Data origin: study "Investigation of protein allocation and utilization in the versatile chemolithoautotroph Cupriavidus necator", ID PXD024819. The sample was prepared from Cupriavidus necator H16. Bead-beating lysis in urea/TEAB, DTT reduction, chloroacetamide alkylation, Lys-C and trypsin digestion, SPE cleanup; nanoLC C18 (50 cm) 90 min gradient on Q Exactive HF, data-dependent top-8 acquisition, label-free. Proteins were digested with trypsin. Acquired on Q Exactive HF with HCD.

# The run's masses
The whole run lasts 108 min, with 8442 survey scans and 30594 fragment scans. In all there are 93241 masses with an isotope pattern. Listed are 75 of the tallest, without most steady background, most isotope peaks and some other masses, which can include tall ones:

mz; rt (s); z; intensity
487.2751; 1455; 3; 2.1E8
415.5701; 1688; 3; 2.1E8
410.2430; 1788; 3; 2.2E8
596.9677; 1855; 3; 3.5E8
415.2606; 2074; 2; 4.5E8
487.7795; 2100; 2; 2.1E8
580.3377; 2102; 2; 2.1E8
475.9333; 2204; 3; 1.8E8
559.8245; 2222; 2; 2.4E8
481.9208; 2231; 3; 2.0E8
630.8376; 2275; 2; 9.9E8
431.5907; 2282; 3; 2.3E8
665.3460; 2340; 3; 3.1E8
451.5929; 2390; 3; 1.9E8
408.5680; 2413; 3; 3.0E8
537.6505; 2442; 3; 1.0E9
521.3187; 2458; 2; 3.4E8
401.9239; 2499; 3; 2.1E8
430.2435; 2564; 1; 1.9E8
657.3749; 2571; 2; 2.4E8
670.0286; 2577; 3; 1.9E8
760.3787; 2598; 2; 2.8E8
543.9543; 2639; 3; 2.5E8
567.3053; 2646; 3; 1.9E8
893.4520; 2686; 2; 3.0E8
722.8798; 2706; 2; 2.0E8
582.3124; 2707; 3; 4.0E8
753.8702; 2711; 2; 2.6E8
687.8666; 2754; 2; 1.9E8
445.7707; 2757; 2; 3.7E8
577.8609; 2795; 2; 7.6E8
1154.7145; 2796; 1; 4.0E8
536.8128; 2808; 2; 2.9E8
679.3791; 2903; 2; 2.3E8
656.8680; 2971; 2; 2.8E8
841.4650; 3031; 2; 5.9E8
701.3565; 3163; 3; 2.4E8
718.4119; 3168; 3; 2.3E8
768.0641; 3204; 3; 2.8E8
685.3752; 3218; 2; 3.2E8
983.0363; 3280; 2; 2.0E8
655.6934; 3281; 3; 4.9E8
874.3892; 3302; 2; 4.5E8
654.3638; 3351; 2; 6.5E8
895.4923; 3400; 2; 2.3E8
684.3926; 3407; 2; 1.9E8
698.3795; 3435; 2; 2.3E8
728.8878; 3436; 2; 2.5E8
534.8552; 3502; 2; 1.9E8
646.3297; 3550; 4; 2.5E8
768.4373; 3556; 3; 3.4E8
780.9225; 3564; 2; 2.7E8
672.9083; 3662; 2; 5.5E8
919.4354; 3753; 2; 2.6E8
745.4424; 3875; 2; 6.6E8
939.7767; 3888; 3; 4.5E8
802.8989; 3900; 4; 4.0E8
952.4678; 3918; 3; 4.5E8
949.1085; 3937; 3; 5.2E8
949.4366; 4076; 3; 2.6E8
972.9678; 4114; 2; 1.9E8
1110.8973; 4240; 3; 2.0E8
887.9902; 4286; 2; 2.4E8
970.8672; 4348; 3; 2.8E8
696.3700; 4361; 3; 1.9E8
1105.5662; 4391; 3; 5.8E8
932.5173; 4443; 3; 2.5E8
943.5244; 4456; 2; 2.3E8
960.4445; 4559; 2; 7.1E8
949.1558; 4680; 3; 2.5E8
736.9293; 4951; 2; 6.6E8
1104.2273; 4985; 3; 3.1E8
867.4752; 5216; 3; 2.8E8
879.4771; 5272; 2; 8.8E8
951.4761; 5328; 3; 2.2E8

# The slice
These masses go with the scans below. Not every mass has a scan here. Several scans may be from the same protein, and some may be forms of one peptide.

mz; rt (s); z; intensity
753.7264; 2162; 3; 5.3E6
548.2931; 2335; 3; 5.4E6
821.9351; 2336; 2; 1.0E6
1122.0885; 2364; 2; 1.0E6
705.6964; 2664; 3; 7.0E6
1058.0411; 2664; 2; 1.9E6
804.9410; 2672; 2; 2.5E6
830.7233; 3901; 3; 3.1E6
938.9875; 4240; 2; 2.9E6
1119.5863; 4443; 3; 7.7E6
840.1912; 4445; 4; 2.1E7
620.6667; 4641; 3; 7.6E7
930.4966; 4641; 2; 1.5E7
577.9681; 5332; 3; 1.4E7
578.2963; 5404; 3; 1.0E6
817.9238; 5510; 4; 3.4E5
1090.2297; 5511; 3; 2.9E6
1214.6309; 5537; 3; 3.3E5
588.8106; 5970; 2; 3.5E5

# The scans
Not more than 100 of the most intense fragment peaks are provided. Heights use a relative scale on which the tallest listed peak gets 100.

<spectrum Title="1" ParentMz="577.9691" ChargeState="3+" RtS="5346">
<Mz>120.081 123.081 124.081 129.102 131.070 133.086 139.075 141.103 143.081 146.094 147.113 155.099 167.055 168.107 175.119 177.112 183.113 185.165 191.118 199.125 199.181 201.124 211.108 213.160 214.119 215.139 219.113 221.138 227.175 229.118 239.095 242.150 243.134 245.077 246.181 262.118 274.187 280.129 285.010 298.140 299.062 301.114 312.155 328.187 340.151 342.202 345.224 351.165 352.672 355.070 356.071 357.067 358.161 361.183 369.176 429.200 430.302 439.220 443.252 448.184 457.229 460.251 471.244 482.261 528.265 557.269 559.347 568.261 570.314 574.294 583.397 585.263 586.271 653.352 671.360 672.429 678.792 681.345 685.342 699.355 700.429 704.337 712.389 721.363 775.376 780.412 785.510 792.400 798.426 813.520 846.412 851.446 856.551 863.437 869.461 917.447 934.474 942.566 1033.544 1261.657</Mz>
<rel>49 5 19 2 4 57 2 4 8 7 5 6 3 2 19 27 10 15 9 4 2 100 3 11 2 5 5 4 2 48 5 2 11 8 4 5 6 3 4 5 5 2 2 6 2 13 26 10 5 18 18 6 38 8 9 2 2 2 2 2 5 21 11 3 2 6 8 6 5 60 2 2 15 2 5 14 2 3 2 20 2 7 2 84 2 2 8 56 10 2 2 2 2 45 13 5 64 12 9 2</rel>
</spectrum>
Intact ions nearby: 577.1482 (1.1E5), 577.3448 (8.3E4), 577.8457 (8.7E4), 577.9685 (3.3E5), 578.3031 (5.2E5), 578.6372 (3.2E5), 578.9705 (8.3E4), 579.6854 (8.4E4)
Peak labels:
y1 +R 175.119
y2 +V 274.187
y3 +A 345.224
y4 +D 460.251
y5 +N 574.294
y6 +F 721.363
y6++ 361.183
y7 +A 792.400
y8 +A 863.437
y9 +A 934.474
y10 +V 1033.544
y12 +DL 1261.657
b2 +DL 229.118
b3 +L 342.202
b4 +E 471.244
b5 +D 586.271
b6 +L 699.355
b7 +V 798.426
b8 +A 869.461
y5-NH3 557.269
y6-NH3 704.337
y6-NH3++ 352.672
y7-NH3 775.376
y8-NH3 846.412
y9-NH3 917.447
b2-H2O 211.108
b5-H2O 568.261
b6-H2O 681.345
b7-H2O 780.412
b8-H2O 851.446
a2 201.124
a4 443.252
a6 671.360
internal AA 143.081
internal LV-CO 185.165
internal AF-CO 191.118
internal LL-CO 199.181
internal LV 213.160
internal AAA 214.119
internal LE-CO 215.139
internal AF 219.113
internal LL 227.175
internal VAA 242.150
internal LE 243.134
internal ED 245.077
internal FN 262.118
internal NDA 301.114
internal DLV 328.187
internal LED-H2O 340.151
internal LED 358.161
internal AFND 448.184
internal EDLV 457.229
imm F 120.081
Putative peptide: DLLEDLVAAAFNDAVR
Certainty: 0.99
Runners-up: none found

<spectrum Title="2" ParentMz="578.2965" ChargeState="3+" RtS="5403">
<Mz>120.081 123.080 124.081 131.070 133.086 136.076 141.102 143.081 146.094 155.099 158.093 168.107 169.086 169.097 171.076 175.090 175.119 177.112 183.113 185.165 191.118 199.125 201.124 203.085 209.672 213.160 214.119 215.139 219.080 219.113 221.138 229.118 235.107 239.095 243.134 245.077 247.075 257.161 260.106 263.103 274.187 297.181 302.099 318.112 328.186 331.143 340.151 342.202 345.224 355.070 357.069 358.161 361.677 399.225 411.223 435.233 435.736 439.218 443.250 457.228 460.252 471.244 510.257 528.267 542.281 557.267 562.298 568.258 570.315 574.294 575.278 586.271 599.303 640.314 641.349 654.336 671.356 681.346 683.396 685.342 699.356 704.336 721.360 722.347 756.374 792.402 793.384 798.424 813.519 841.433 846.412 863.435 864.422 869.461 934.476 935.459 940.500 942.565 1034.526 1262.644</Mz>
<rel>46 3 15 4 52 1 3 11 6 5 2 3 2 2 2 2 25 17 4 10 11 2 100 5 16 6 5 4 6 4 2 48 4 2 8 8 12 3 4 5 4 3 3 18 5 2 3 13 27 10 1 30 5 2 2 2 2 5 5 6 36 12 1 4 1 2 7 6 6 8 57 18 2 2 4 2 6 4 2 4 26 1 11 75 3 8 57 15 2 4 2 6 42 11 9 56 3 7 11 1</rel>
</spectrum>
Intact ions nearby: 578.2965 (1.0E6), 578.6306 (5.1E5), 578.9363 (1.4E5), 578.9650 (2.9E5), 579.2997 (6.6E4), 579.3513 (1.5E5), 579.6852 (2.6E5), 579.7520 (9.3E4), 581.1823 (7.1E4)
Against scan 1, the neutral mass is about 0.98 Da heavier. Recurring here: scan 1's b5, b6, b7, b8, y1, y2, y3 and y4. Moved by the same mass, divided by the ion's charge: scan 1's y5 to 575.278, y6 to 722.347, y6++ to 361.677, y7 to 793.384, y8 to 864.422.
Peak labels:
y1 +R 175.119
y2 +V 274.187
y3 +A 345.224
y4 +D 460.252
y5 +N[+0.9840] 575.278
y6 +F 722.347
y6++ 361.677
y7 +A 793.384
y8 +A 864.422
y9 +A 935.459
y10 +V 1034.526
y12 +DL 1262.644
b2 +DL 229.118
b3 +L 342.202
b4 +E 471.244
b5 +D 586.271
b6 +L 699.356
b7 +V 798.424
b8 +A 869.461
b9 +A 940.500
y1-NH3 158.093
y2-NH3 257.161
y5-H2O 557.267
y6-H2O 704.336
y8-H2O 846.412
b5-H2O 568.258
b6-H2O 681.346
a2 201.124
a4 443.250
a6 671.356
internal AA 143.081
internal LV-CO 185.165
internal AF-CO 191.118
internal LV 213.160
internal AAA 214.119
internal LE-CO 215.139
internal AF 219.113
internal FN[+0.9840]-CO 235.107
internal LE 243.134
internal ED 245.077
internal FN[+0.9840] 263.103
internal N[+0.9840]DA 302.099
internal DLV 328.186
internal LED-H2O 340.151
internal LED 358.161
internal DLVA 399.225
internal EDLV 457.228
imm F 120.081
Putative peptide: DLLEDLVAAAFN[+0.9840]DAVR
Certainty: 0.99
Runners-up: none found

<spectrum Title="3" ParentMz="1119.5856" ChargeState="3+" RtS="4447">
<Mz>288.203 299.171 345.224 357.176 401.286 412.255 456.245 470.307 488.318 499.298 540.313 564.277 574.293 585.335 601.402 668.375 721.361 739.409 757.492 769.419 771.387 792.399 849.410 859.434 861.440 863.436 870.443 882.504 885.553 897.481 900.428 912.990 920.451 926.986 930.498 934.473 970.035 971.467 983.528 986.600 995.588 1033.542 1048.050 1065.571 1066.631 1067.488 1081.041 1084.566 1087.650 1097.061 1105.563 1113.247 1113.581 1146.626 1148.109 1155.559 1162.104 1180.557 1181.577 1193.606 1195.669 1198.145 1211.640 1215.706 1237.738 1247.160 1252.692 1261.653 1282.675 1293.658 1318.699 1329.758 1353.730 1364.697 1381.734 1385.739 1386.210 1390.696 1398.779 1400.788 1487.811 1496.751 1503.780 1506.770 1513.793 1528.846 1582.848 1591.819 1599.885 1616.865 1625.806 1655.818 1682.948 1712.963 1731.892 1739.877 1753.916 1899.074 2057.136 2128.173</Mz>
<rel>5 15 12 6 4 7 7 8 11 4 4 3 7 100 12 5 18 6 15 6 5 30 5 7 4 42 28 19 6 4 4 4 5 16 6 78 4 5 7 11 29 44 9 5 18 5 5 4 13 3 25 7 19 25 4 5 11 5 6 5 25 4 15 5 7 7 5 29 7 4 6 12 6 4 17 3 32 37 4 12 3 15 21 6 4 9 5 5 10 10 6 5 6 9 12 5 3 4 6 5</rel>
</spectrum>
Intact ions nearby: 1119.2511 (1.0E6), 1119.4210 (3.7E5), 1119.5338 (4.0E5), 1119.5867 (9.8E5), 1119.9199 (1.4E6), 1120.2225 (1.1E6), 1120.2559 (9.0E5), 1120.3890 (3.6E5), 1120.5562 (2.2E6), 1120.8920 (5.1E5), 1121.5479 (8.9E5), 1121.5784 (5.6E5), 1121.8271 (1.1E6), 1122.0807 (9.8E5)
Peak labels:
y3 +AVR 345.224
y5 +ND 574.293
y6 +F 721.361
y7 +A 792.399
y8 +A 863.436
y9 +A 934.473
y10 +V 1033.542
y11 +L 1146.626
y12 +D 1261.653
y13 +E 1390.696
y14 +L 1503.780
y15 +L 1616.865
y16 +D 1731.892
y17++ +K 930.498
y20++ +GED 1081.041
y26++ 1386.210
b4 470.307
b5 +D 585.335
b7 +PS 769.419
b8 +L 882.504
b9 +L 995.588
b10 +A 1066.631
b11 +E 1195.669
b12 +G 1252.692
b13 +E 1381.734
b14 +D 1496.751
b16 +KD 1739.877
b16++ 870.443
b17++ +L 926.986
b18++ +L 983.528
b19++ +E 1048.050
b20++ +D 1105.563
b21++ +L 1162.104
b22++ +V 1211.640
b23++ +A 1247.160
b24++ +A 1282.675
y30-NH3++ 1591.819
b13-NH3 1364.697
b16-H2O++ 861.440
a13 1353.730
parent-H2O+++ 1113.247
parent-NH3+++ 1113.581
Putative peptide: RVTIDPSLLAEGEDKDLLEDLVAAAFNDAVR picked at isotope +1
Certainty: 0.99
Runners-up: none found

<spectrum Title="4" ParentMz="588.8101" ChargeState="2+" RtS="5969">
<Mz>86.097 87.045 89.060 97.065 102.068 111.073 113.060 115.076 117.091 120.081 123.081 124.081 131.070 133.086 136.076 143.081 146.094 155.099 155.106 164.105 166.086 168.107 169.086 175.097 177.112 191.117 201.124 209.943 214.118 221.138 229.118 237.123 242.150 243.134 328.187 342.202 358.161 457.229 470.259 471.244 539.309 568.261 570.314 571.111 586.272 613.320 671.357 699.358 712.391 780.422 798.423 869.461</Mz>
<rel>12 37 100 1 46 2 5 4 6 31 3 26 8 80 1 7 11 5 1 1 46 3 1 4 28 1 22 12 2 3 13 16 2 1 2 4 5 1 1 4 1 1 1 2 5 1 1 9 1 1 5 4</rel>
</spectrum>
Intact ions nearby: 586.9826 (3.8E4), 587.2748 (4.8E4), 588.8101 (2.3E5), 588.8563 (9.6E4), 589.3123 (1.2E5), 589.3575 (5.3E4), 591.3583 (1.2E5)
Relative to scan 1, this peptide measures about 555.28 Da lighter. Recurring here: scan 1's b2, b3, b4, b5, b6, b7 and b8. Shifted by that mass: that scan's y6 to 166.086 (y1 here), y7 to 237.123 (y2 here).
Peak labels:
y1 +F 166.086
y2 +A 237.123
b2 +DL 229.118
b3 +L 342.202
b4 +E 471.244
b5 +D 586.272
b6 +L 699.358
b7 +V 798.423
b8 +A 869.461
b5-H2O 568.261
a2 201.124
a6 671.357
internal AAA 214.118
internal VAA 242.150
internal DLV 328.187
internal LED 358.161
internal EDLV 457.229
imm L/I 86.097
imm F 120.081
Putative peptide: DLLEDLVAAAF
Certainty: 0.99
Runners-up: none found

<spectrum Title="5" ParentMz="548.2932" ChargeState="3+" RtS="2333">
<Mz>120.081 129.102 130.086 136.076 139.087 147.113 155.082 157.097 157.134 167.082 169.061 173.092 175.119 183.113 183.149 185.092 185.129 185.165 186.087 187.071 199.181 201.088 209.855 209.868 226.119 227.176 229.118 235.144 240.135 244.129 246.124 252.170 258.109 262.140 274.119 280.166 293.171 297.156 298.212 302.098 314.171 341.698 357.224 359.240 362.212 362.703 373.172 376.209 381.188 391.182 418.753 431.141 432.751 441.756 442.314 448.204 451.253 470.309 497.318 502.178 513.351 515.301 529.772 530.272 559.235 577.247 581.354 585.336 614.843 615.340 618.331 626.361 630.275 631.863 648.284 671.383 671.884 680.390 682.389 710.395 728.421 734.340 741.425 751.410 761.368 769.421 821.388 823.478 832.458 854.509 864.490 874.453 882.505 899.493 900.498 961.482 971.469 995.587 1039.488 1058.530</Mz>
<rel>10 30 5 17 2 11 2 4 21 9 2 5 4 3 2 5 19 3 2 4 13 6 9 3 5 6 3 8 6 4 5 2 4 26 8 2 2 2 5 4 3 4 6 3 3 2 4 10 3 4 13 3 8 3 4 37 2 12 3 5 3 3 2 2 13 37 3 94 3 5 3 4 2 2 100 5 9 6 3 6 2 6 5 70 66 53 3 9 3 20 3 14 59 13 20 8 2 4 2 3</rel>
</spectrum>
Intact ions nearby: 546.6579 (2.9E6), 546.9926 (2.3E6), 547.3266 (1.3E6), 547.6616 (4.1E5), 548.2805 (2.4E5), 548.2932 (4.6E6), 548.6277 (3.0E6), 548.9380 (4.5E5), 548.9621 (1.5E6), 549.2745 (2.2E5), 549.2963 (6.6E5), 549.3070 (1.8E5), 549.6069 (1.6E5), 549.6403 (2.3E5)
Peak labels:
y1 +K 147.113
y2 +D 262.140
y3 +E 391.182
y4 +G 448.204
y5 +E 577.247
y6 +A 648.284
y7 +L 761.368
y7++ 381.188
y8 +L 874.453
y9 +S 961.482
y10 +P 1058.530
y10++ 529.772
b3 +RVT 357.224
b4 +I 470.309
b5 +D 585.336
b5++ 293.171
b6 +P 682.389
b6++ 341.698
b7 +S 769.421
b8 +L 882.505
b8++ 441.756
b9 +L 995.587
y1-H2O 129.102
y1-NH3 130.086
y2-H2O 244.129
y3-H2O 373.172
y5-H2O 559.235
y6-H2O 630.275
b2-NH3++ 120.081
b7-H2O 751.410
b7-H2O++ 376.209
b8-H2O 864.490
b8-H2O++ 432.751
b12-NH3++ 618.331
a4 442.314
a7 741.425
a8 854.509
internal PS-CO 157.097
internal LA-CO 157.134
internal PS-H2O 167.082
internal EG-H2O 169.061
internal AE-CO 173.092
internal PS 185.092
internal LA 185.129
internal EG 187.071
internal LL-CO 199.181
internal AE 201.088
internal LL 227.176
internal ID 229.118
internal AEG 258.109
internal LLA 298.212
internal GED 302.098
internal LAE 314.171
internal EGED 431.141
y10++ isotope 530.272
Putative peptide: RVTIDPSLLAEGEDK
Certainty: 0.99
Runners-up: none found

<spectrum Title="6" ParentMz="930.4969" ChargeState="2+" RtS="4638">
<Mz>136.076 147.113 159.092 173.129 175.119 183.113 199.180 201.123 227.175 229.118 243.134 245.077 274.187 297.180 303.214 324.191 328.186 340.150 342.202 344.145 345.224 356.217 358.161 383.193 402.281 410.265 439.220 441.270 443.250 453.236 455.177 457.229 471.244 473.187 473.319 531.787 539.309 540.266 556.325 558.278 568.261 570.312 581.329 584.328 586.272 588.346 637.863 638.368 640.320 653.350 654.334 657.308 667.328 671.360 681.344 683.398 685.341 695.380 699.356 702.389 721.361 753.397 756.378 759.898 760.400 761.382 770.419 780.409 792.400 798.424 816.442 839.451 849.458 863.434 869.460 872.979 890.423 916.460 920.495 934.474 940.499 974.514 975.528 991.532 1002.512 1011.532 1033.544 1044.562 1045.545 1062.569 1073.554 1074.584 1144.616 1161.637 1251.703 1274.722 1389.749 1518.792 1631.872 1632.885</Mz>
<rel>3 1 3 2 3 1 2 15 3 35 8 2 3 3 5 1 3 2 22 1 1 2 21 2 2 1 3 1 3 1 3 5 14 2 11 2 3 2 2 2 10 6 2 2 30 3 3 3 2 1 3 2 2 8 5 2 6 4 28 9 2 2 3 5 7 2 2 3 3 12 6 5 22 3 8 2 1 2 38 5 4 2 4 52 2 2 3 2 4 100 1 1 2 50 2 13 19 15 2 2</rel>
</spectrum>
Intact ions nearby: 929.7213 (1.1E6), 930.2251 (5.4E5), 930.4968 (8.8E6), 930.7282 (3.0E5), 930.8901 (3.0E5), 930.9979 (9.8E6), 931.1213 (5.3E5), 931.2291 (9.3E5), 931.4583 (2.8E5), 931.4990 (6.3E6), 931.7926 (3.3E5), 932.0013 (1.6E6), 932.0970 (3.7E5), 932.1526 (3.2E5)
Relative to scan 1, the neutral mass is about 128.09 Da heavier. Shared peaks include that scan's b2, b3, b4, b5, b6, b7 and b8. Shifted by that mass: scan 1's y1 to 303.214 (y2 here), y2 to 402.281 (y3 here), y3 to 473.319 (y4 here), y4 to 588.346 (y5 here), y5 to 702.389 (y6 here).
Peak labels:
y1 +K 147.113
y2 +R 303.214
y3 +V 402.281
y4 +A 473.319
y5 +D 588.346
y6 +N 702.389
y7 +F 849.458
y8 +A 920.495
y9 +A 991.532
y10 +A 1062.569
y10++ 531.787
y11 +V 1161.637
y12 +L 1274.722
y12++ 637.863
y13 +D 1389.749
y13++ 695.380
y14 +E 1518.792
y14++ 759.898
y15 +L 1631.872
y15++ 816.442
y16++ +L 872.979
b2 +DL 229.118
b3 +L 342.202
b4 +E 471.244
b5 +D 586.272
b6 +L 699.356
b7 +V 798.424
b8 +A 869.460
b9 +A 940.499
b10 +A 1011.532
y9-NH3 974.514
y10-H2O 1044.562
y10-NH3 1045.545
y11-NH3 1144.616
b3-H2O 324.191
b4-H2O 453.236
b5-H2O 568.261
b6-H2O 681.344
b7-H2O 780.409
a2 201.123
a4 443.250
a5 558.278
a6 671.360
internal LL-CO 199.180
internal LL 227.175
internal LE 243.134
internal ED 245.077
internal DLV 328.186
internal LED-H2O 340.150
internal LLE 356.217
internal LED 358.161
internal EDLV 457.229
y12++ isotope 638.368
y14++ isotope 760.400
y15 isotope 1632.885
Putative peptide: DLLEDLVAAAFNDAVRK
Certainty: 0.99
Runners-up: none found

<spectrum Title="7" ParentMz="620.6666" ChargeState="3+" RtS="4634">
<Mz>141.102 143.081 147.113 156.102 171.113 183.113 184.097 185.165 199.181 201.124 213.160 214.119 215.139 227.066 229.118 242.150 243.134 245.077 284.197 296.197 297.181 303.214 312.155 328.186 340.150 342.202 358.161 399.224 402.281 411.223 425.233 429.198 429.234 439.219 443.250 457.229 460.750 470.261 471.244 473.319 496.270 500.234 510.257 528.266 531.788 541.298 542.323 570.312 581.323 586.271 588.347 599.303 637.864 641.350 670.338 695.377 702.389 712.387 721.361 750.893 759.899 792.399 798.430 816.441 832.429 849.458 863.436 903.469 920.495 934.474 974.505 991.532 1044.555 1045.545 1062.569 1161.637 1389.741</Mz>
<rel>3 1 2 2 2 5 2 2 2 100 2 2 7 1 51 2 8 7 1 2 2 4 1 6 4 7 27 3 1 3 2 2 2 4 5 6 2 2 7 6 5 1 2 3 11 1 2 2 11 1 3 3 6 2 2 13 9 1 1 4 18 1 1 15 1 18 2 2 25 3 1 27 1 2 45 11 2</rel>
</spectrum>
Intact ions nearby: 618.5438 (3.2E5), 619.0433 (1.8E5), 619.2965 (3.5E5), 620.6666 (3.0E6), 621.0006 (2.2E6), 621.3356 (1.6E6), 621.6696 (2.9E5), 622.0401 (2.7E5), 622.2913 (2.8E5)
The same neutral mass as scan 6, at another charge and at about the same time. The peaks in common include scan 6's y10, y10++, y11, y12++, y13, y13++, y14++ and y15++.
Peak labels:
y1 +K 147.113
y2 +R 303.214
y3 +V 402.281
y4 +A 473.319
y5 +D 588.347
y6 +N 702.389
y7 +F 849.458
y7++ 425.233
y8 +A 920.495
y8++ 460.750
y9 +A 991.532
y9++ 496.270
y10 +A 1062.569
y10++ 531.788
y11 +V 1161.637
y11++ 581.323
y12++ +L 637.864
y13 +D 1389.741
y13++ 695.377
y14++ +E 759.899
y15++ +L 816.441
b2 +DL 229.118
b3 +L 342.202
b4 +E 471.244
b5 +D 586.271
b7 +LV 798.430
y7-NH3 832.429
y8-NH3 903.469
y9-NH3 974.505
y10-H2O 1044.555
y10-NH3 1045.545
y14-H2O++ 750.893
a2 201.124
a4 443.250
internal AA 143.081
internal VA 171.113
internal LV-CO 185.165
internal LV 213.160
internal AAA 214.119
internal LE-CO 215.139
internal ED-H2O 227.066
internal VAA 242.150
internal LE 243.134
internal ED 245.077
internal LVA 284.197
internal DLV 328.186
internal LED-H2O 340.150
internal LED 358.161
internal DLVA 399.224
internal EDLV 457.229
Putative peptide: DLLEDLVAAAFNDAVRK
Certainty: 0.99
Runners-up: none found

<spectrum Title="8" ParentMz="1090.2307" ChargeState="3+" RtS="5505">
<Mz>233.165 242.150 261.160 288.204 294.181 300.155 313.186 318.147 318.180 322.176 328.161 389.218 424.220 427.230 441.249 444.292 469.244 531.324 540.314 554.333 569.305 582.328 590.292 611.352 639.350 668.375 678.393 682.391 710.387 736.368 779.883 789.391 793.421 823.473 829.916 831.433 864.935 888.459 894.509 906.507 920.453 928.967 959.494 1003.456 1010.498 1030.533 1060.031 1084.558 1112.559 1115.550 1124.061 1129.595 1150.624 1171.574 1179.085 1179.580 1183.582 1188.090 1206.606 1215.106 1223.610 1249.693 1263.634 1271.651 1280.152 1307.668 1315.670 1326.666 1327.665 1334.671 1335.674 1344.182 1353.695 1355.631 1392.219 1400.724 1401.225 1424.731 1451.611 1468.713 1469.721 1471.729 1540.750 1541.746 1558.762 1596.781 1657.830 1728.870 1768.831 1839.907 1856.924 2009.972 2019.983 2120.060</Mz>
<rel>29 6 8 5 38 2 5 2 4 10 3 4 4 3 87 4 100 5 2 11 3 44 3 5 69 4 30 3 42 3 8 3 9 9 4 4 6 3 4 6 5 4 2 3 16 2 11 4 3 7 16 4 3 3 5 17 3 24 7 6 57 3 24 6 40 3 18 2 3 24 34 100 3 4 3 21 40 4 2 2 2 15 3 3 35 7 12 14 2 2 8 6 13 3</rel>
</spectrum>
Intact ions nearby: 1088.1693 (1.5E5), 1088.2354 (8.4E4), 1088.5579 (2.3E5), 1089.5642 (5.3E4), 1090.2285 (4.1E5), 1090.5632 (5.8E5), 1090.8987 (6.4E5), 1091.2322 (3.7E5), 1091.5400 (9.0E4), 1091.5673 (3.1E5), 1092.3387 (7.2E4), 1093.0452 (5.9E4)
Peak labels:
y2 +IR 288.204
y4 +GV 444.292
y5 +S 531.324
y6 +F 678.393
y7 +D 793.421
y8 +L 906.507
y11 +DGQ 1206.606
y12 +G 1263.634
y13 +A 1334.671
y14 +H 1471.729
y14++ 736.368
y15 +S 1558.762
y15++ 779.883
y16 +V 1657.830
y17 +A 1728.870
y17++ 864.935
y18 +Q 1856.924
y18++ 928.967
y19 +Y 2019.983
y19++ 1010.498
y20++ +V 1060.031
y21++ +Q 1124.061
y22++ +Q 1188.090
y23++ +A 1223.610
y24++ +L 1280.152
y25++ +A 1315.670
y26++ +G 1344.182
y27++ +L 1400.724
b3 +[-17.0265]-QPL 322.176
b4 +F 469.244
b5 +L 582.328
b6 +G 639.350
b7 +A 710.387
b8 +L 823.473
b9 +A 894.509
b11 +QQ 1150.624
b12 +V 1249.693
y15-H2O 1540.750
y15-NH3 1541.746
y18-NH3 1839.907
y18-NH3++ 920.453
y21-NH3++ 1115.550
y22-H2O++ 1179.085
y22-NH3++ 1179.580
y23-NH3++ 1215.106
y26-NH3++ 1335.674
y27-NH3++ 1392.219
b18-NH3++ 959.494
a3 294.181
a4 441.249
a5 554.333
a6 611.352
a7 682.391
parent-NH3+++ 1084.558
internal LF-CO 233.165
internal QL 242.150
internal LF 261.160
internal LAQ 313.186
internal FLG 318.180
internal AQQ 328.161
internal FLGA 389.218
internal AQQV 427.230
y27++ isotope 1401.225
Putative peptide: [-17.0265]-QPLFLGALAQQVYQAVSHAGDGQLDFSGVIR
Certainty: 0.99
Runners-up: none found

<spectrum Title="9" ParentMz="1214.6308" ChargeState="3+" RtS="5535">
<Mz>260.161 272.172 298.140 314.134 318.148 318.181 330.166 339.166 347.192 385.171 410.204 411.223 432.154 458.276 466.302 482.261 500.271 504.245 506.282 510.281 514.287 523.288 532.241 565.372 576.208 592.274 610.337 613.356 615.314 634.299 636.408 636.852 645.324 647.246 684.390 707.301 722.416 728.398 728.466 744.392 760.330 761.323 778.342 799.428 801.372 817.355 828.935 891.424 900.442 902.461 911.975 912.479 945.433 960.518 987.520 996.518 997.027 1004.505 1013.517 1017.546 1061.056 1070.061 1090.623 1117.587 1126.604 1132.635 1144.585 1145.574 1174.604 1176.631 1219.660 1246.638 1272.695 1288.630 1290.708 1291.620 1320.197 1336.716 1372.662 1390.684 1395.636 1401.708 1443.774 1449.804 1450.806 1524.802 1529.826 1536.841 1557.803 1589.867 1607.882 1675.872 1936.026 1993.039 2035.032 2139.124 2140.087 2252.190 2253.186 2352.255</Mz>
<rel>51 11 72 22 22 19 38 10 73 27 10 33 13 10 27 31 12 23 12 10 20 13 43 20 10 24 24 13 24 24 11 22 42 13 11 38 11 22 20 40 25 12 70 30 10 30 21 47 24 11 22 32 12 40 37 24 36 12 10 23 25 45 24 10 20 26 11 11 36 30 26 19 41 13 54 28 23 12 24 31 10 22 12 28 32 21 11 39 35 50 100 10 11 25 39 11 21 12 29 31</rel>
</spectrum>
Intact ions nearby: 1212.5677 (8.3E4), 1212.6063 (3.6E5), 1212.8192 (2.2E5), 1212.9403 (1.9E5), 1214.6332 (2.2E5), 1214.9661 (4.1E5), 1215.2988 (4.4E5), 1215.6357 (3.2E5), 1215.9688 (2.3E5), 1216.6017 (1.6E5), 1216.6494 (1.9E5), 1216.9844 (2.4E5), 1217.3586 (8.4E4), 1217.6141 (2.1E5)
Peak labels:
y2 +QL 260.161
y3 +S 347.192
y6 +GGM 592.274
y7 +D 707.301
y8 +A 778.342
y9 +I 891.424
y10 +I 1004.505
y13 +GTE 1291.620
y14 +V 1390.684
y20 2035.032
b3 +FGL 318.181
b6 +PAE 615.314
b7 +I 728.398
b8 +A 799.428
b10 +ST 987.520
b13 +VLH 1336.716
b14 +L 1449.804
b15 +S 1536.841
b16 +A 1607.882
b20++ 996.518
b21 +F 2139.124
b21++ 1070.061
b22 +I 2252.190
b22++ 1126.604
y3-NH3 330.166
y8-H2O 760.330
y8-NH3 761.323
y14-H2O 1372.662
b16-H2O 1589.867
b21-H2O++ 1061.056
b22-H2O++ 1117.587
internal PAE 298.140
internal PES 314.134
internal SAPE 385.171
internal LPAE 411.223
internal PAEIA 482.261
internal PESAF 532.241
internal PESAFI 645.324
b20++ isotope 997.027
b14 isotope 1450.806
b22 isotope 2253.186
Putative peptide: FGLPAEIASTVLHLSAPESAFIVGTEIIADGGMSQL
Certainty: 0.99
Runners-up: none found

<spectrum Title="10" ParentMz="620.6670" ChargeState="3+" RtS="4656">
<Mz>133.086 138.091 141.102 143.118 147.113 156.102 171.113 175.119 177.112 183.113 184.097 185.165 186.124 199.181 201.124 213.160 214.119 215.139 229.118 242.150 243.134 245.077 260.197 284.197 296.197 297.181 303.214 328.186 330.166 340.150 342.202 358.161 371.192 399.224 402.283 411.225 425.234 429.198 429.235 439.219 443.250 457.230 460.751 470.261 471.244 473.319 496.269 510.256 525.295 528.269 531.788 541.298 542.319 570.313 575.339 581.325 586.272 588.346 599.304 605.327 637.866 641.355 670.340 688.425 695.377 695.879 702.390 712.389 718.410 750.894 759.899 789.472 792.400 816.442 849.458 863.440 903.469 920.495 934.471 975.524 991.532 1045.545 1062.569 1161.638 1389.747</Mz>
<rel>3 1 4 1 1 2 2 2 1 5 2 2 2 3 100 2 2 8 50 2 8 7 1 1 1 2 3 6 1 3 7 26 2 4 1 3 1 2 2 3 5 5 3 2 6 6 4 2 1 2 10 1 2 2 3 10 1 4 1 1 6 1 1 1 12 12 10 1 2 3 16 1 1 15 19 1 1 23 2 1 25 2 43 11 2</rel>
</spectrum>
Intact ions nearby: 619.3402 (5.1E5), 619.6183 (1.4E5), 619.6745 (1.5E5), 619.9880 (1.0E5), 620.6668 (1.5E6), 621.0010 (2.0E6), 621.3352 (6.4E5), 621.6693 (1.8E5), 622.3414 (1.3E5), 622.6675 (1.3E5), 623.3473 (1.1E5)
Same neutral mass as scan 6, at another charge and at about the same time. The peaks in common include scan 6's y10, y10++, y11, y12++, y13, y13++, y14++ and y15++.
Peak labels:
y1 +K 147.113
y2 +R 303.214
y3 +V 402.283
y4 +A 473.319
y5 +D 588.346
y6 +N 702.390
y7 +F 849.458
y7++ 425.234
y8 +A 920.495
y8++ 460.751
y9 +A 991.532
y9++ 496.269
y10 +A 1062.569
y10++ 531.788
y11 +V 1161.638
y11++ 581.325
y12++ +L 637.866
y13 +D 1389.747
y13++ 695.377
y14++ +E 759.899
y15++ +L 816.442
b2 +DL 229.118
b3 +L 342.202
b4 +E 471.244
b5 +D 586.272
y8-NH3 903.469
y10-NH3 1045.545
y14-H2O++ 750.894
a2 201.124
a4 443.250
internal VA-CO 143.118
internal VA 171.113
internal LV-CO 185.165
internal LV 213.160
internal AAA 214.119
internal LE-CO 215.139
internal VAA 242.150
internal LE 243.134
internal ED 245.077
internal LVA 284.197
internal DLV 328.186
internal LED-H2O 340.150
internal LED 358.161
internal DLVA 399.224
internal EDLV 457.230
y13++ isotope 695.879
Putative peptide: DLLEDLVAAAFNDAVRK
Certainty: 0.99
Runners-up: none found

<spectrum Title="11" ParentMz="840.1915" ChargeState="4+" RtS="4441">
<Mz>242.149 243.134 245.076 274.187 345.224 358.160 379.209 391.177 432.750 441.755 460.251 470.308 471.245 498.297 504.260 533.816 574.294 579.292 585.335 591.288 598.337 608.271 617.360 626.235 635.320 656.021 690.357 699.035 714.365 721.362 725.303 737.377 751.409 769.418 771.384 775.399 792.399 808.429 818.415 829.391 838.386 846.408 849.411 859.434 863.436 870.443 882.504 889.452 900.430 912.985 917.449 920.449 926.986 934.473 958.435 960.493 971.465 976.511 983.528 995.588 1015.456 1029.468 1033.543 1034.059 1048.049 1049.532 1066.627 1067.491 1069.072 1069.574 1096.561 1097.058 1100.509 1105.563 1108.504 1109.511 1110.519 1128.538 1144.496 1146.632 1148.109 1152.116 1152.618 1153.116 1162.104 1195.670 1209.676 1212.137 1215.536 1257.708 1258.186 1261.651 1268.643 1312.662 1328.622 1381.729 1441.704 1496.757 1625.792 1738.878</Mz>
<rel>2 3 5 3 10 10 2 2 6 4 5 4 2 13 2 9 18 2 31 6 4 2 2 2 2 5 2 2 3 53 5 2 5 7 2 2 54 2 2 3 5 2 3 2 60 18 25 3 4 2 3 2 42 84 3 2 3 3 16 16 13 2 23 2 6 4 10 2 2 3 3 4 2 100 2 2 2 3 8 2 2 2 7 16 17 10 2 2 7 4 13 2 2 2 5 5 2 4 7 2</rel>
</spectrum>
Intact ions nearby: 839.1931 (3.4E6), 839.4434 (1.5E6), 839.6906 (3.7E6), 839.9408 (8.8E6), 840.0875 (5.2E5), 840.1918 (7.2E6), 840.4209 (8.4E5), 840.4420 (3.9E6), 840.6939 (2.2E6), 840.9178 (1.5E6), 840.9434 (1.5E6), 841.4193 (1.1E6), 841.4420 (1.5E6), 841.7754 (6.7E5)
Peak labels:
y2 +VR 274.187
y3 +A 345.224
y4 +D 460.251
y5 +N 574.294
y6 +F 721.362
y7 +A 792.399
y8 +A 863.436
y9 +A 934.473
y10 +V 1033.543
y11 +L 1146.632
y12 +D 1261.651
b4 470.308
b5 +D 585.335
b7 +PS 769.418
b8 +L 882.504
b8++ 441.755
b9 +L 995.588
b9++ 498.297
b10 +A 1066.627
b10++ 533.816
b11 +E 1195.670
b11++ 598.337
b13 +GE 1381.729
b14 +D 1496.757
b16++ +KD 870.443
b17++ +L 926.986
b18++ +L 983.528
b18+++ 656.021
b19++ +E 1048.049
b19+++ 699.035
b20++ +D 1105.563
b20+++ 737.377
b21++ +L 1162.104
y8-NH3 846.408
y9-NH3 917.449
b7-H2O 751.409
b8-H2O++ 432.750
b20-H2O++ 1096.561
b20-NH3++ 1097.058
internal VAA 242.149
internal LE 243.134
internal ED 245.076
internal LED 358.160
internal DLLE 471.245
Putative peptide: RVTIDPSLLAEGEDKDLLEDLVAAAFNDAVR picked at isotope +2
Certainty: 0.99
Runners-up: none found

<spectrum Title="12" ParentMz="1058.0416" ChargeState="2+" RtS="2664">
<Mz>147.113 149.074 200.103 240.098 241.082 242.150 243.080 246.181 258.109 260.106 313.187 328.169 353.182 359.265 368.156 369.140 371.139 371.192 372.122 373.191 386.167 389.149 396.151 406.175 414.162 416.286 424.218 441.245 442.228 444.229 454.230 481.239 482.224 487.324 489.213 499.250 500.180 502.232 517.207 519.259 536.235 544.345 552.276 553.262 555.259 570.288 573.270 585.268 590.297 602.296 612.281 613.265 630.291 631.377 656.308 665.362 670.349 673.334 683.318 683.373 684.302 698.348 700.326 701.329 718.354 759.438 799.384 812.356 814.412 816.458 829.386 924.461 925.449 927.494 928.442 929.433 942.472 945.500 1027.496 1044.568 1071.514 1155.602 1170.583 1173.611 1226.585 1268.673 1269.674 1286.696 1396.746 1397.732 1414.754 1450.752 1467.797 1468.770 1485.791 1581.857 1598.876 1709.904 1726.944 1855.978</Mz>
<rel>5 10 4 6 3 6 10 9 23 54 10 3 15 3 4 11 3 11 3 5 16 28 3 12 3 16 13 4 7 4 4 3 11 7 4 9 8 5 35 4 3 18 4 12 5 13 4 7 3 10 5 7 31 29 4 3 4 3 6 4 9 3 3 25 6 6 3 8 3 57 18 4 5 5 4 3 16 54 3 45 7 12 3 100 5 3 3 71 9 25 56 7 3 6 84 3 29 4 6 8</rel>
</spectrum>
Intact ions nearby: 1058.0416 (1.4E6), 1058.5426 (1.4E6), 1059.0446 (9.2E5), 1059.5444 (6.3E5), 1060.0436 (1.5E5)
Peak labels:
y1 +K 147.113
y2 +V 246.181
y3 +L 359.265
y4 +G 416.286
y5 +A 487.324
y6 +G 544.345
y7 +S 631.377
y8 +Q 759.438
y9 +G 816.458
y10 +E 945.500
y11 +V 1044.568
y12 +E 1173.611
y13 +I 1286.696
y14 +Q 1414.754
y15 +A 1485.791
y16 +L 1598.876
y17 +Q 1726.944
y18 +E 1855.978
b2 +MQ 260.106
b3 +E 389.149
b4 +Q 517.207
b5 +L 630.291
b6 +A 701.329
b7 +Q 829.386
b8 +I 942.472
b9 +E 1071.514
b10 +V 1170.583
y10-H2O 927.494
y12-H2O 1155.602
y13-H2O 1268.673
y13-NH3 1269.674
y14-H2O 1396.746
y14-NH3 1397.732
y15-NH3 1468.770
y16-NH3 1581.857
y17-NH3 1709.904
b2-NH3 243.080
b3-H2O 371.139
b3-NH3 372.122
b4-NH3 500.180
b5-H2O 612.281
b5-NH3 613.265
b6-H2O 683.318
b6-NH3 684.302
b7-NH3 812.356
b8-H2O 924.461
b8-NH3 925.449
a4 489.213
a5 602.296
a6 673.334
internal AQ 200.103
internal QE-H2O 240.098
internal QL 242.150
internal QE 258.109
internal QLA 313.187
internal EQL-H2O 353.182
internal QEQ-H2O 368.156
internal EQL 371.192
internal QEQ 386.167
internal QLAQ 441.245
internal EQLA 442.228
internal QEQL 499.250
Putative peptide: MQEQLAQIEVEGQSGAGLVK
Certainty: 0.99
Runners-up: none found

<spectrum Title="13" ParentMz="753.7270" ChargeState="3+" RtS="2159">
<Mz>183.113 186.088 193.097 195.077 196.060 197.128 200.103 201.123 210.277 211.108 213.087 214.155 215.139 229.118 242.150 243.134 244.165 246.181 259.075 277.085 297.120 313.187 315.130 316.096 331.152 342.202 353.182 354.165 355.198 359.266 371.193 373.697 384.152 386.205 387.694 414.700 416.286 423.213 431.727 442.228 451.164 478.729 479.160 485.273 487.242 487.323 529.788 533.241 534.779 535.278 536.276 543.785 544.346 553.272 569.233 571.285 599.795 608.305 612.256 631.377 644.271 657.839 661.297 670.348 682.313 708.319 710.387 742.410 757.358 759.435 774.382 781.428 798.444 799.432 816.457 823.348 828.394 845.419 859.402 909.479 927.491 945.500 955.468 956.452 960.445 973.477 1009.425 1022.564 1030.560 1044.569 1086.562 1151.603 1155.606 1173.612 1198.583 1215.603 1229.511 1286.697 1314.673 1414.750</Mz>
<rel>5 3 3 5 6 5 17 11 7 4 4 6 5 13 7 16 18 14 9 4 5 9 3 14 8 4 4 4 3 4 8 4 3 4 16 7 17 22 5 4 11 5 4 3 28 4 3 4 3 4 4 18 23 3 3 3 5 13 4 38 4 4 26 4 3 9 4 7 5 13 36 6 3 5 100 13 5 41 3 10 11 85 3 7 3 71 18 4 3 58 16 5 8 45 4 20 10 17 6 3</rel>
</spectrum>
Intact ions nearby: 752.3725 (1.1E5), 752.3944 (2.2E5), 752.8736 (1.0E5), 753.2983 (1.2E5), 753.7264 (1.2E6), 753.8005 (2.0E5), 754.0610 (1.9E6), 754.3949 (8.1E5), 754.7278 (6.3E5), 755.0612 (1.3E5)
Against scan 12, the neutral mass is about 144.09 Da heavier. The peaks in common include scan 12's y7, y8, y9, y10, y11, y12, y13 and y14. Moved by the same mass: that scan's b3 to 533.241 (b4 here), b4 to 661.297 (b5 here), b5 to 774.382 (b6 here), b6 to 845.419 (b7 here), b7 to 973.477 (b8 here).
Peak labels:
y2 +VK 246.181
y3 +L 359.266
y4 +G 416.286
y5 +A 487.323
y5++ 244.165
y6 +G 544.346
y7 +S 631.377
y8 +Q 759.435
y9 +G 816.457
y10 +E 945.500
y11 +V 1044.569
y12 +E 1173.612
y13 +I 1286.697
y14 +Q 1414.750
b4 533.241
b5 +Q 661.297
b5++ 331.152
b6 +L 774.382
b6++ 387.694
b7 +A 845.419
b7++ 423.213
b8 +Q 973.477
b8++ 487.242
b9 +I 1086.562
b9++ 543.785
b10 +E 1215.603
b10++ 608.305
b11 +V 1314.673
b11++ 657.839
y8-NH3 742.410
y9-H2O 798.444
y9-NH3 799.432
y10-H2O 927.491
y12-H2O 1155.606
b5-NH3 644.271
b6-CH4SO 710.387
b6-NH3 757.358
b7-NH3 828.394
b7-NH3++ 414.700
b8-CH4SO 909.479
b8-H2O 955.468
b8-NH3 956.452
b8-NH3++ 478.729
b9-CH4SO 1022.564
b9-H2O++ 534.779
b10-CH4SO 1151.603
b10-NH3 1198.583
b10-NH3++ 599.795
internal GQ 186.088
internal AQ 200.103
internal EV-CO 201.123
internal EV-H2O 211.108
internal QL-CO 214.155
internal IE-CO 215.139
internal EV 229.118
internal QL 242.150
internal IE 243.134
internal EGQ-H2O 297.120
internal QLA 313.187
internal EGQ 315.130
internal IEV 342.202
internal EQL-H2O 353.182
internal EQL 371.193
internal EQLA 442.228
b9-H2O++ isotope 535.278
Putative peptide: KM[+15.9949]QEQLAQIEVEGQSGAGLVK
Certainty: 0.99
Runners-up: none found
Apparently also in the isolation window: EM[+15.9949]GYWDGDYEPK (2+, m/z 753.30): b2 277.085, y6 708.319, y7 823.348, y8 1009.425, y10 1229.511

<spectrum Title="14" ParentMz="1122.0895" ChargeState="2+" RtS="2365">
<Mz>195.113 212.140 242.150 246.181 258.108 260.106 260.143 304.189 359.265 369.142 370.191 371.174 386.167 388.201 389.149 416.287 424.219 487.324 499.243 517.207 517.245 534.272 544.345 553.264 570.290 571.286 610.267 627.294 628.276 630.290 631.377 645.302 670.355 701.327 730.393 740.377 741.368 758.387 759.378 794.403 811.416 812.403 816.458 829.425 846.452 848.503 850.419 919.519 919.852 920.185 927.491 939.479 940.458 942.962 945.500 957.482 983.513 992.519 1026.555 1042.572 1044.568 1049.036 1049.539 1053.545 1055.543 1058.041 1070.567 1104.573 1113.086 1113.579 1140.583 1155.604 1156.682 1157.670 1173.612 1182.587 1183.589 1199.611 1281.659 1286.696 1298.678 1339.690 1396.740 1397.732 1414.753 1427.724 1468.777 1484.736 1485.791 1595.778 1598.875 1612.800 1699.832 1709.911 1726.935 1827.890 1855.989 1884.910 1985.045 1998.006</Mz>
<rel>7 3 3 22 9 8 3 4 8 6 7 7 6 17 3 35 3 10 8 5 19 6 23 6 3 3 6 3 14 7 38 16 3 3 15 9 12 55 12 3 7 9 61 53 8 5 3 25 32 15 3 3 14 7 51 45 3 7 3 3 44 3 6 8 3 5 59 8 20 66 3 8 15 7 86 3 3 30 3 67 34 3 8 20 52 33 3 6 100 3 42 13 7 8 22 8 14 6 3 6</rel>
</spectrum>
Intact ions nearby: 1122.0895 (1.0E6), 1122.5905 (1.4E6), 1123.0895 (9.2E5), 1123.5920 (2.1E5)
Compared with scan 13, this peptide measures about 15.99 Da lighter. The peaks in common include scan 13's y6, y7, y9, y10, y11, y12, y13 and y14. Moved by the same mass: that scan's b4 to 517.245, b5 to 645.302, b6 to 758.387, b7 to 829.425, b8 to 957.482.
Peak labels:
y2 +VK 246.181
y3 +L 359.265
y4 +G 416.287
y5 +A 487.324
y6 +G 544.345
y7 +S 631.377
y9 +GQ 816.458
y10 +E 945.500
y11 +V 1044.568
y12 +E 1173.612
y13 +I 1286.696
y14 +Q 1414.753
y15 +A 1485.791
y16 +L 1598.875
y17 +Q 1726.935
y18 +E 1855.989
y19++ +Q 992.519
y20++ +M 1058.041
b2 +KM 260.143
b3 +Q 388.201
b4 +E 517.245
b5 +Q 645.302
b6 +L 758.387
b7 +A 829.425
b8 +Q 957.482
b9 +I 1070.567
b10 +E 1199.611
b11 +V 1298.678
b12 +E 1427.724
b13 +G 1484.736
b14 +Q 1612.800
b15 +S 1699.832
b15++ 850.419
b17 +GA 1827.890
b18 +G 1884.910
b18++ 942.962
b19 +L 1998.006
b20++ +V 1049.036
y10-H2O 927.491
y11-H2O 1026.555
y12-H2O 1155.604
y14-H2O 1396.740
y14-NH3 1397.732
y15-NH3 1468.777
y17-NH3 1709.911
y19-H2O++ 983.513
b3-H2O 370.191
b3-NH3 371.174
b5-H2O 627.294
b5-NH3 628.276
b6-H2O 740.377
b7-H2O 811.416
b7-NH3 812.403
b8-H2O 939.479
b8-NH3 940.458
b9-NH3 1053.545
b10-NH3 1182.587
b11-NH3 1281.659
b14-NH3 1595.778
a6 730.393
a9 1042.572
parent-H2O++ 1113.086
parent-NH3++ 1113.579
internal QL 242.150
internal QE 258.108
internal MQ 260.106
internal QEQ 386.167
internal MQE 389.149
internal MQEQ 517.207
b20++ isotope 1049.539
b10-NH3 isotope 1183.589
Putative peptide: KMQEQLAQIEVEGQSGAGLVK
Certainty: 0.99
Runners-up: none found

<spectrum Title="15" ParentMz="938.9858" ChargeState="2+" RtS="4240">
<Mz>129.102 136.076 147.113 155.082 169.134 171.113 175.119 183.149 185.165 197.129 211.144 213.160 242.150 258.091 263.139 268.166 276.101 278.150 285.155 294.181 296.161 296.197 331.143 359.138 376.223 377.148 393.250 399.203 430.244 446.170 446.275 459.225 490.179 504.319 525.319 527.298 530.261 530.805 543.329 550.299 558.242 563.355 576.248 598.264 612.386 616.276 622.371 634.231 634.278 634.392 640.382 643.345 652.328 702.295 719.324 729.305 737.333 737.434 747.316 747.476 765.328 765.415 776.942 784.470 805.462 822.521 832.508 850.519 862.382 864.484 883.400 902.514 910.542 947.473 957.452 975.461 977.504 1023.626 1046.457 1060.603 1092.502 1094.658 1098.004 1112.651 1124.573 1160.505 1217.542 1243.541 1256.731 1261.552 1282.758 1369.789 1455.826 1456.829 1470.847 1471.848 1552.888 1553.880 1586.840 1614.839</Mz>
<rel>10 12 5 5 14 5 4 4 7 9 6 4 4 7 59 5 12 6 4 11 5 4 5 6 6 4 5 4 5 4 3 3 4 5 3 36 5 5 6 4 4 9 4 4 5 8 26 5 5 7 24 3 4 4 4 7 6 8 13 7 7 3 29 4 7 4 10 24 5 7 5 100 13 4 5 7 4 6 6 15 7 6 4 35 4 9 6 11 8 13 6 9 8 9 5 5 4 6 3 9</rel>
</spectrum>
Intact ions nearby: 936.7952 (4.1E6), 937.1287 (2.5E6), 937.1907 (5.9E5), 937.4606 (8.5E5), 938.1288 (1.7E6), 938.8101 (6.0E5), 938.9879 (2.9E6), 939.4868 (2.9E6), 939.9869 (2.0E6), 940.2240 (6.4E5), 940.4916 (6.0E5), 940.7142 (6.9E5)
Peak labels:
y2 +PF 263.139
y3 +L 376.223
y4 +K 504.319
y7 +PGF 805.462
y8 +P 902.514
y10 +PL 1112.651
y12 +GL 1282.758
y13 +S 1369.789
y14 +T 1470.847
b3 +MGS 276.101
b8 765.328
b9 +P 862.382
b10 +L 975.461
b16 1614.839
b3-H2O 258.091
b5-H2O 490.179
b7-H2O 634.231
b8-H2O 747.316
b10-H2O 957.452
a8 737.333
a10 947.473
a16 1586.840
internal GLP 268.166
internal GSMT 377.148
internal PPGF 399.203
internal PGFK 430.244
internal GFKL 446.275
internal PPGFK 527.298
internal PGFKL 543.329
internal PPGFKL 640.382
y14 isotope 1471.848
Putative peptide: MGSMTSGLPLPPGFKLPF
Certainty: 0.99
Runners-up: none found

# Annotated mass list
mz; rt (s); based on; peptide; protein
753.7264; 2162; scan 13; KM[+15.9949]QEQLAQIEVEGQSGAGLVK; Nucleoid-associated protein E6A55_12250 (A0AAE6DGS0)
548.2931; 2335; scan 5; RVTIDPSLLAEGEDK; Nucleoid-associated protein E6A55_12250 (A0AAE6DGS0)
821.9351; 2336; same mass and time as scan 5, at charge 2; RVTIDPSLLAEGEDK; Nucleoid-associated protein E6A55_12250 (A0AAE6DGS0)
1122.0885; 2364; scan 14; KMQEQLAQIEVEGQSGAGLVK; Nucleoid-associated protein E6A55_12250 (A0AAE6DGS0)
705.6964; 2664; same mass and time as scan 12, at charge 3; MQEQLAQIEVEGQSGAGLVK; Nucleoid-associated protein E6A55_12250 (A0AAE6DGS0)
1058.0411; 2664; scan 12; MQEQLAQIEVEGQSGAGLVK; Nucleoid-associated protein E6A55_12250 (A0AAE6DGS0)
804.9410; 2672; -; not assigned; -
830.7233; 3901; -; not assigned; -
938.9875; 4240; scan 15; MGSMTSGLPLPPGFKLPF; Nucleoid-associated protein E6A55_12250 (A0AAE6DGS0)
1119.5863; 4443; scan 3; RVTIDPSLLAEGEDKDLLEDLVAAAFNDAVR picked at isotope +1; Nucleoid-associated protein E6A55_12250 (A0AAE6DGS0)
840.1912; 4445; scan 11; RVTIDPSLLAEGEDKDLLEDLVAAAFNDAVR picked at isotope +2; Nucleoid-associated protein E6A55_12250 (A0AAE6DGS0)
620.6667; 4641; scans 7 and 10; DLLEDLVAAAFNDAVRK; Nucleoid-associated protein E6A55_12250 (A0AAE6DGS0)
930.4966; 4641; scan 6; DLLEDLVAAAFNDAVRK; Nucleoid-associated protein E6A55_12250 (A0AAE6DGS0)
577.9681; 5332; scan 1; DLLEDLVAAAFNDAVR; Nucleoid-associated protein E6A55_12250 (A0AAE6DGS0)
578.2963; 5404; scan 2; DLLEDLVAAAFN[+0.9840]DAVR; Nucleoid-associated protein E6A55_12250 (A0AAE6DGS0)
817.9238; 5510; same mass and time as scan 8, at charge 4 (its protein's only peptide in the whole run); [-17.0265]-QPLFLGALAQQVYQAVSHAGDGQLDFSGVIR; mmsB (rests on one peptide)
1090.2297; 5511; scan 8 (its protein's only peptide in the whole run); [-17.0265]-QPLFLGALAQQVYQAVSHAGDGQLDFSGVIR; mmsB (rests on one peptide)
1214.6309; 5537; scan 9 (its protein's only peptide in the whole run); FGLPAEIASTVLHLSAPESAFIVGTEIIADGGMSQL; Putative oxidoreductase (Q0K0C5) (rests on one peptide)
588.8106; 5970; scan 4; DLLEDLVAAAF; Nucleoid-associated protein E6A55_12250 (A0AAE6DGS0)

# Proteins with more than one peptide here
- Scans 1, 2, 3, 4, 5, 6, 7, 10, 11, 12, 13, 14 and 15: 8 peptides of Nucleoid-associated protein E6A55_12250 (E6A55_12250, A0AAE6DGS0). These scans cover residues 22-42, 53-84 and 93-110 of its 110 residues.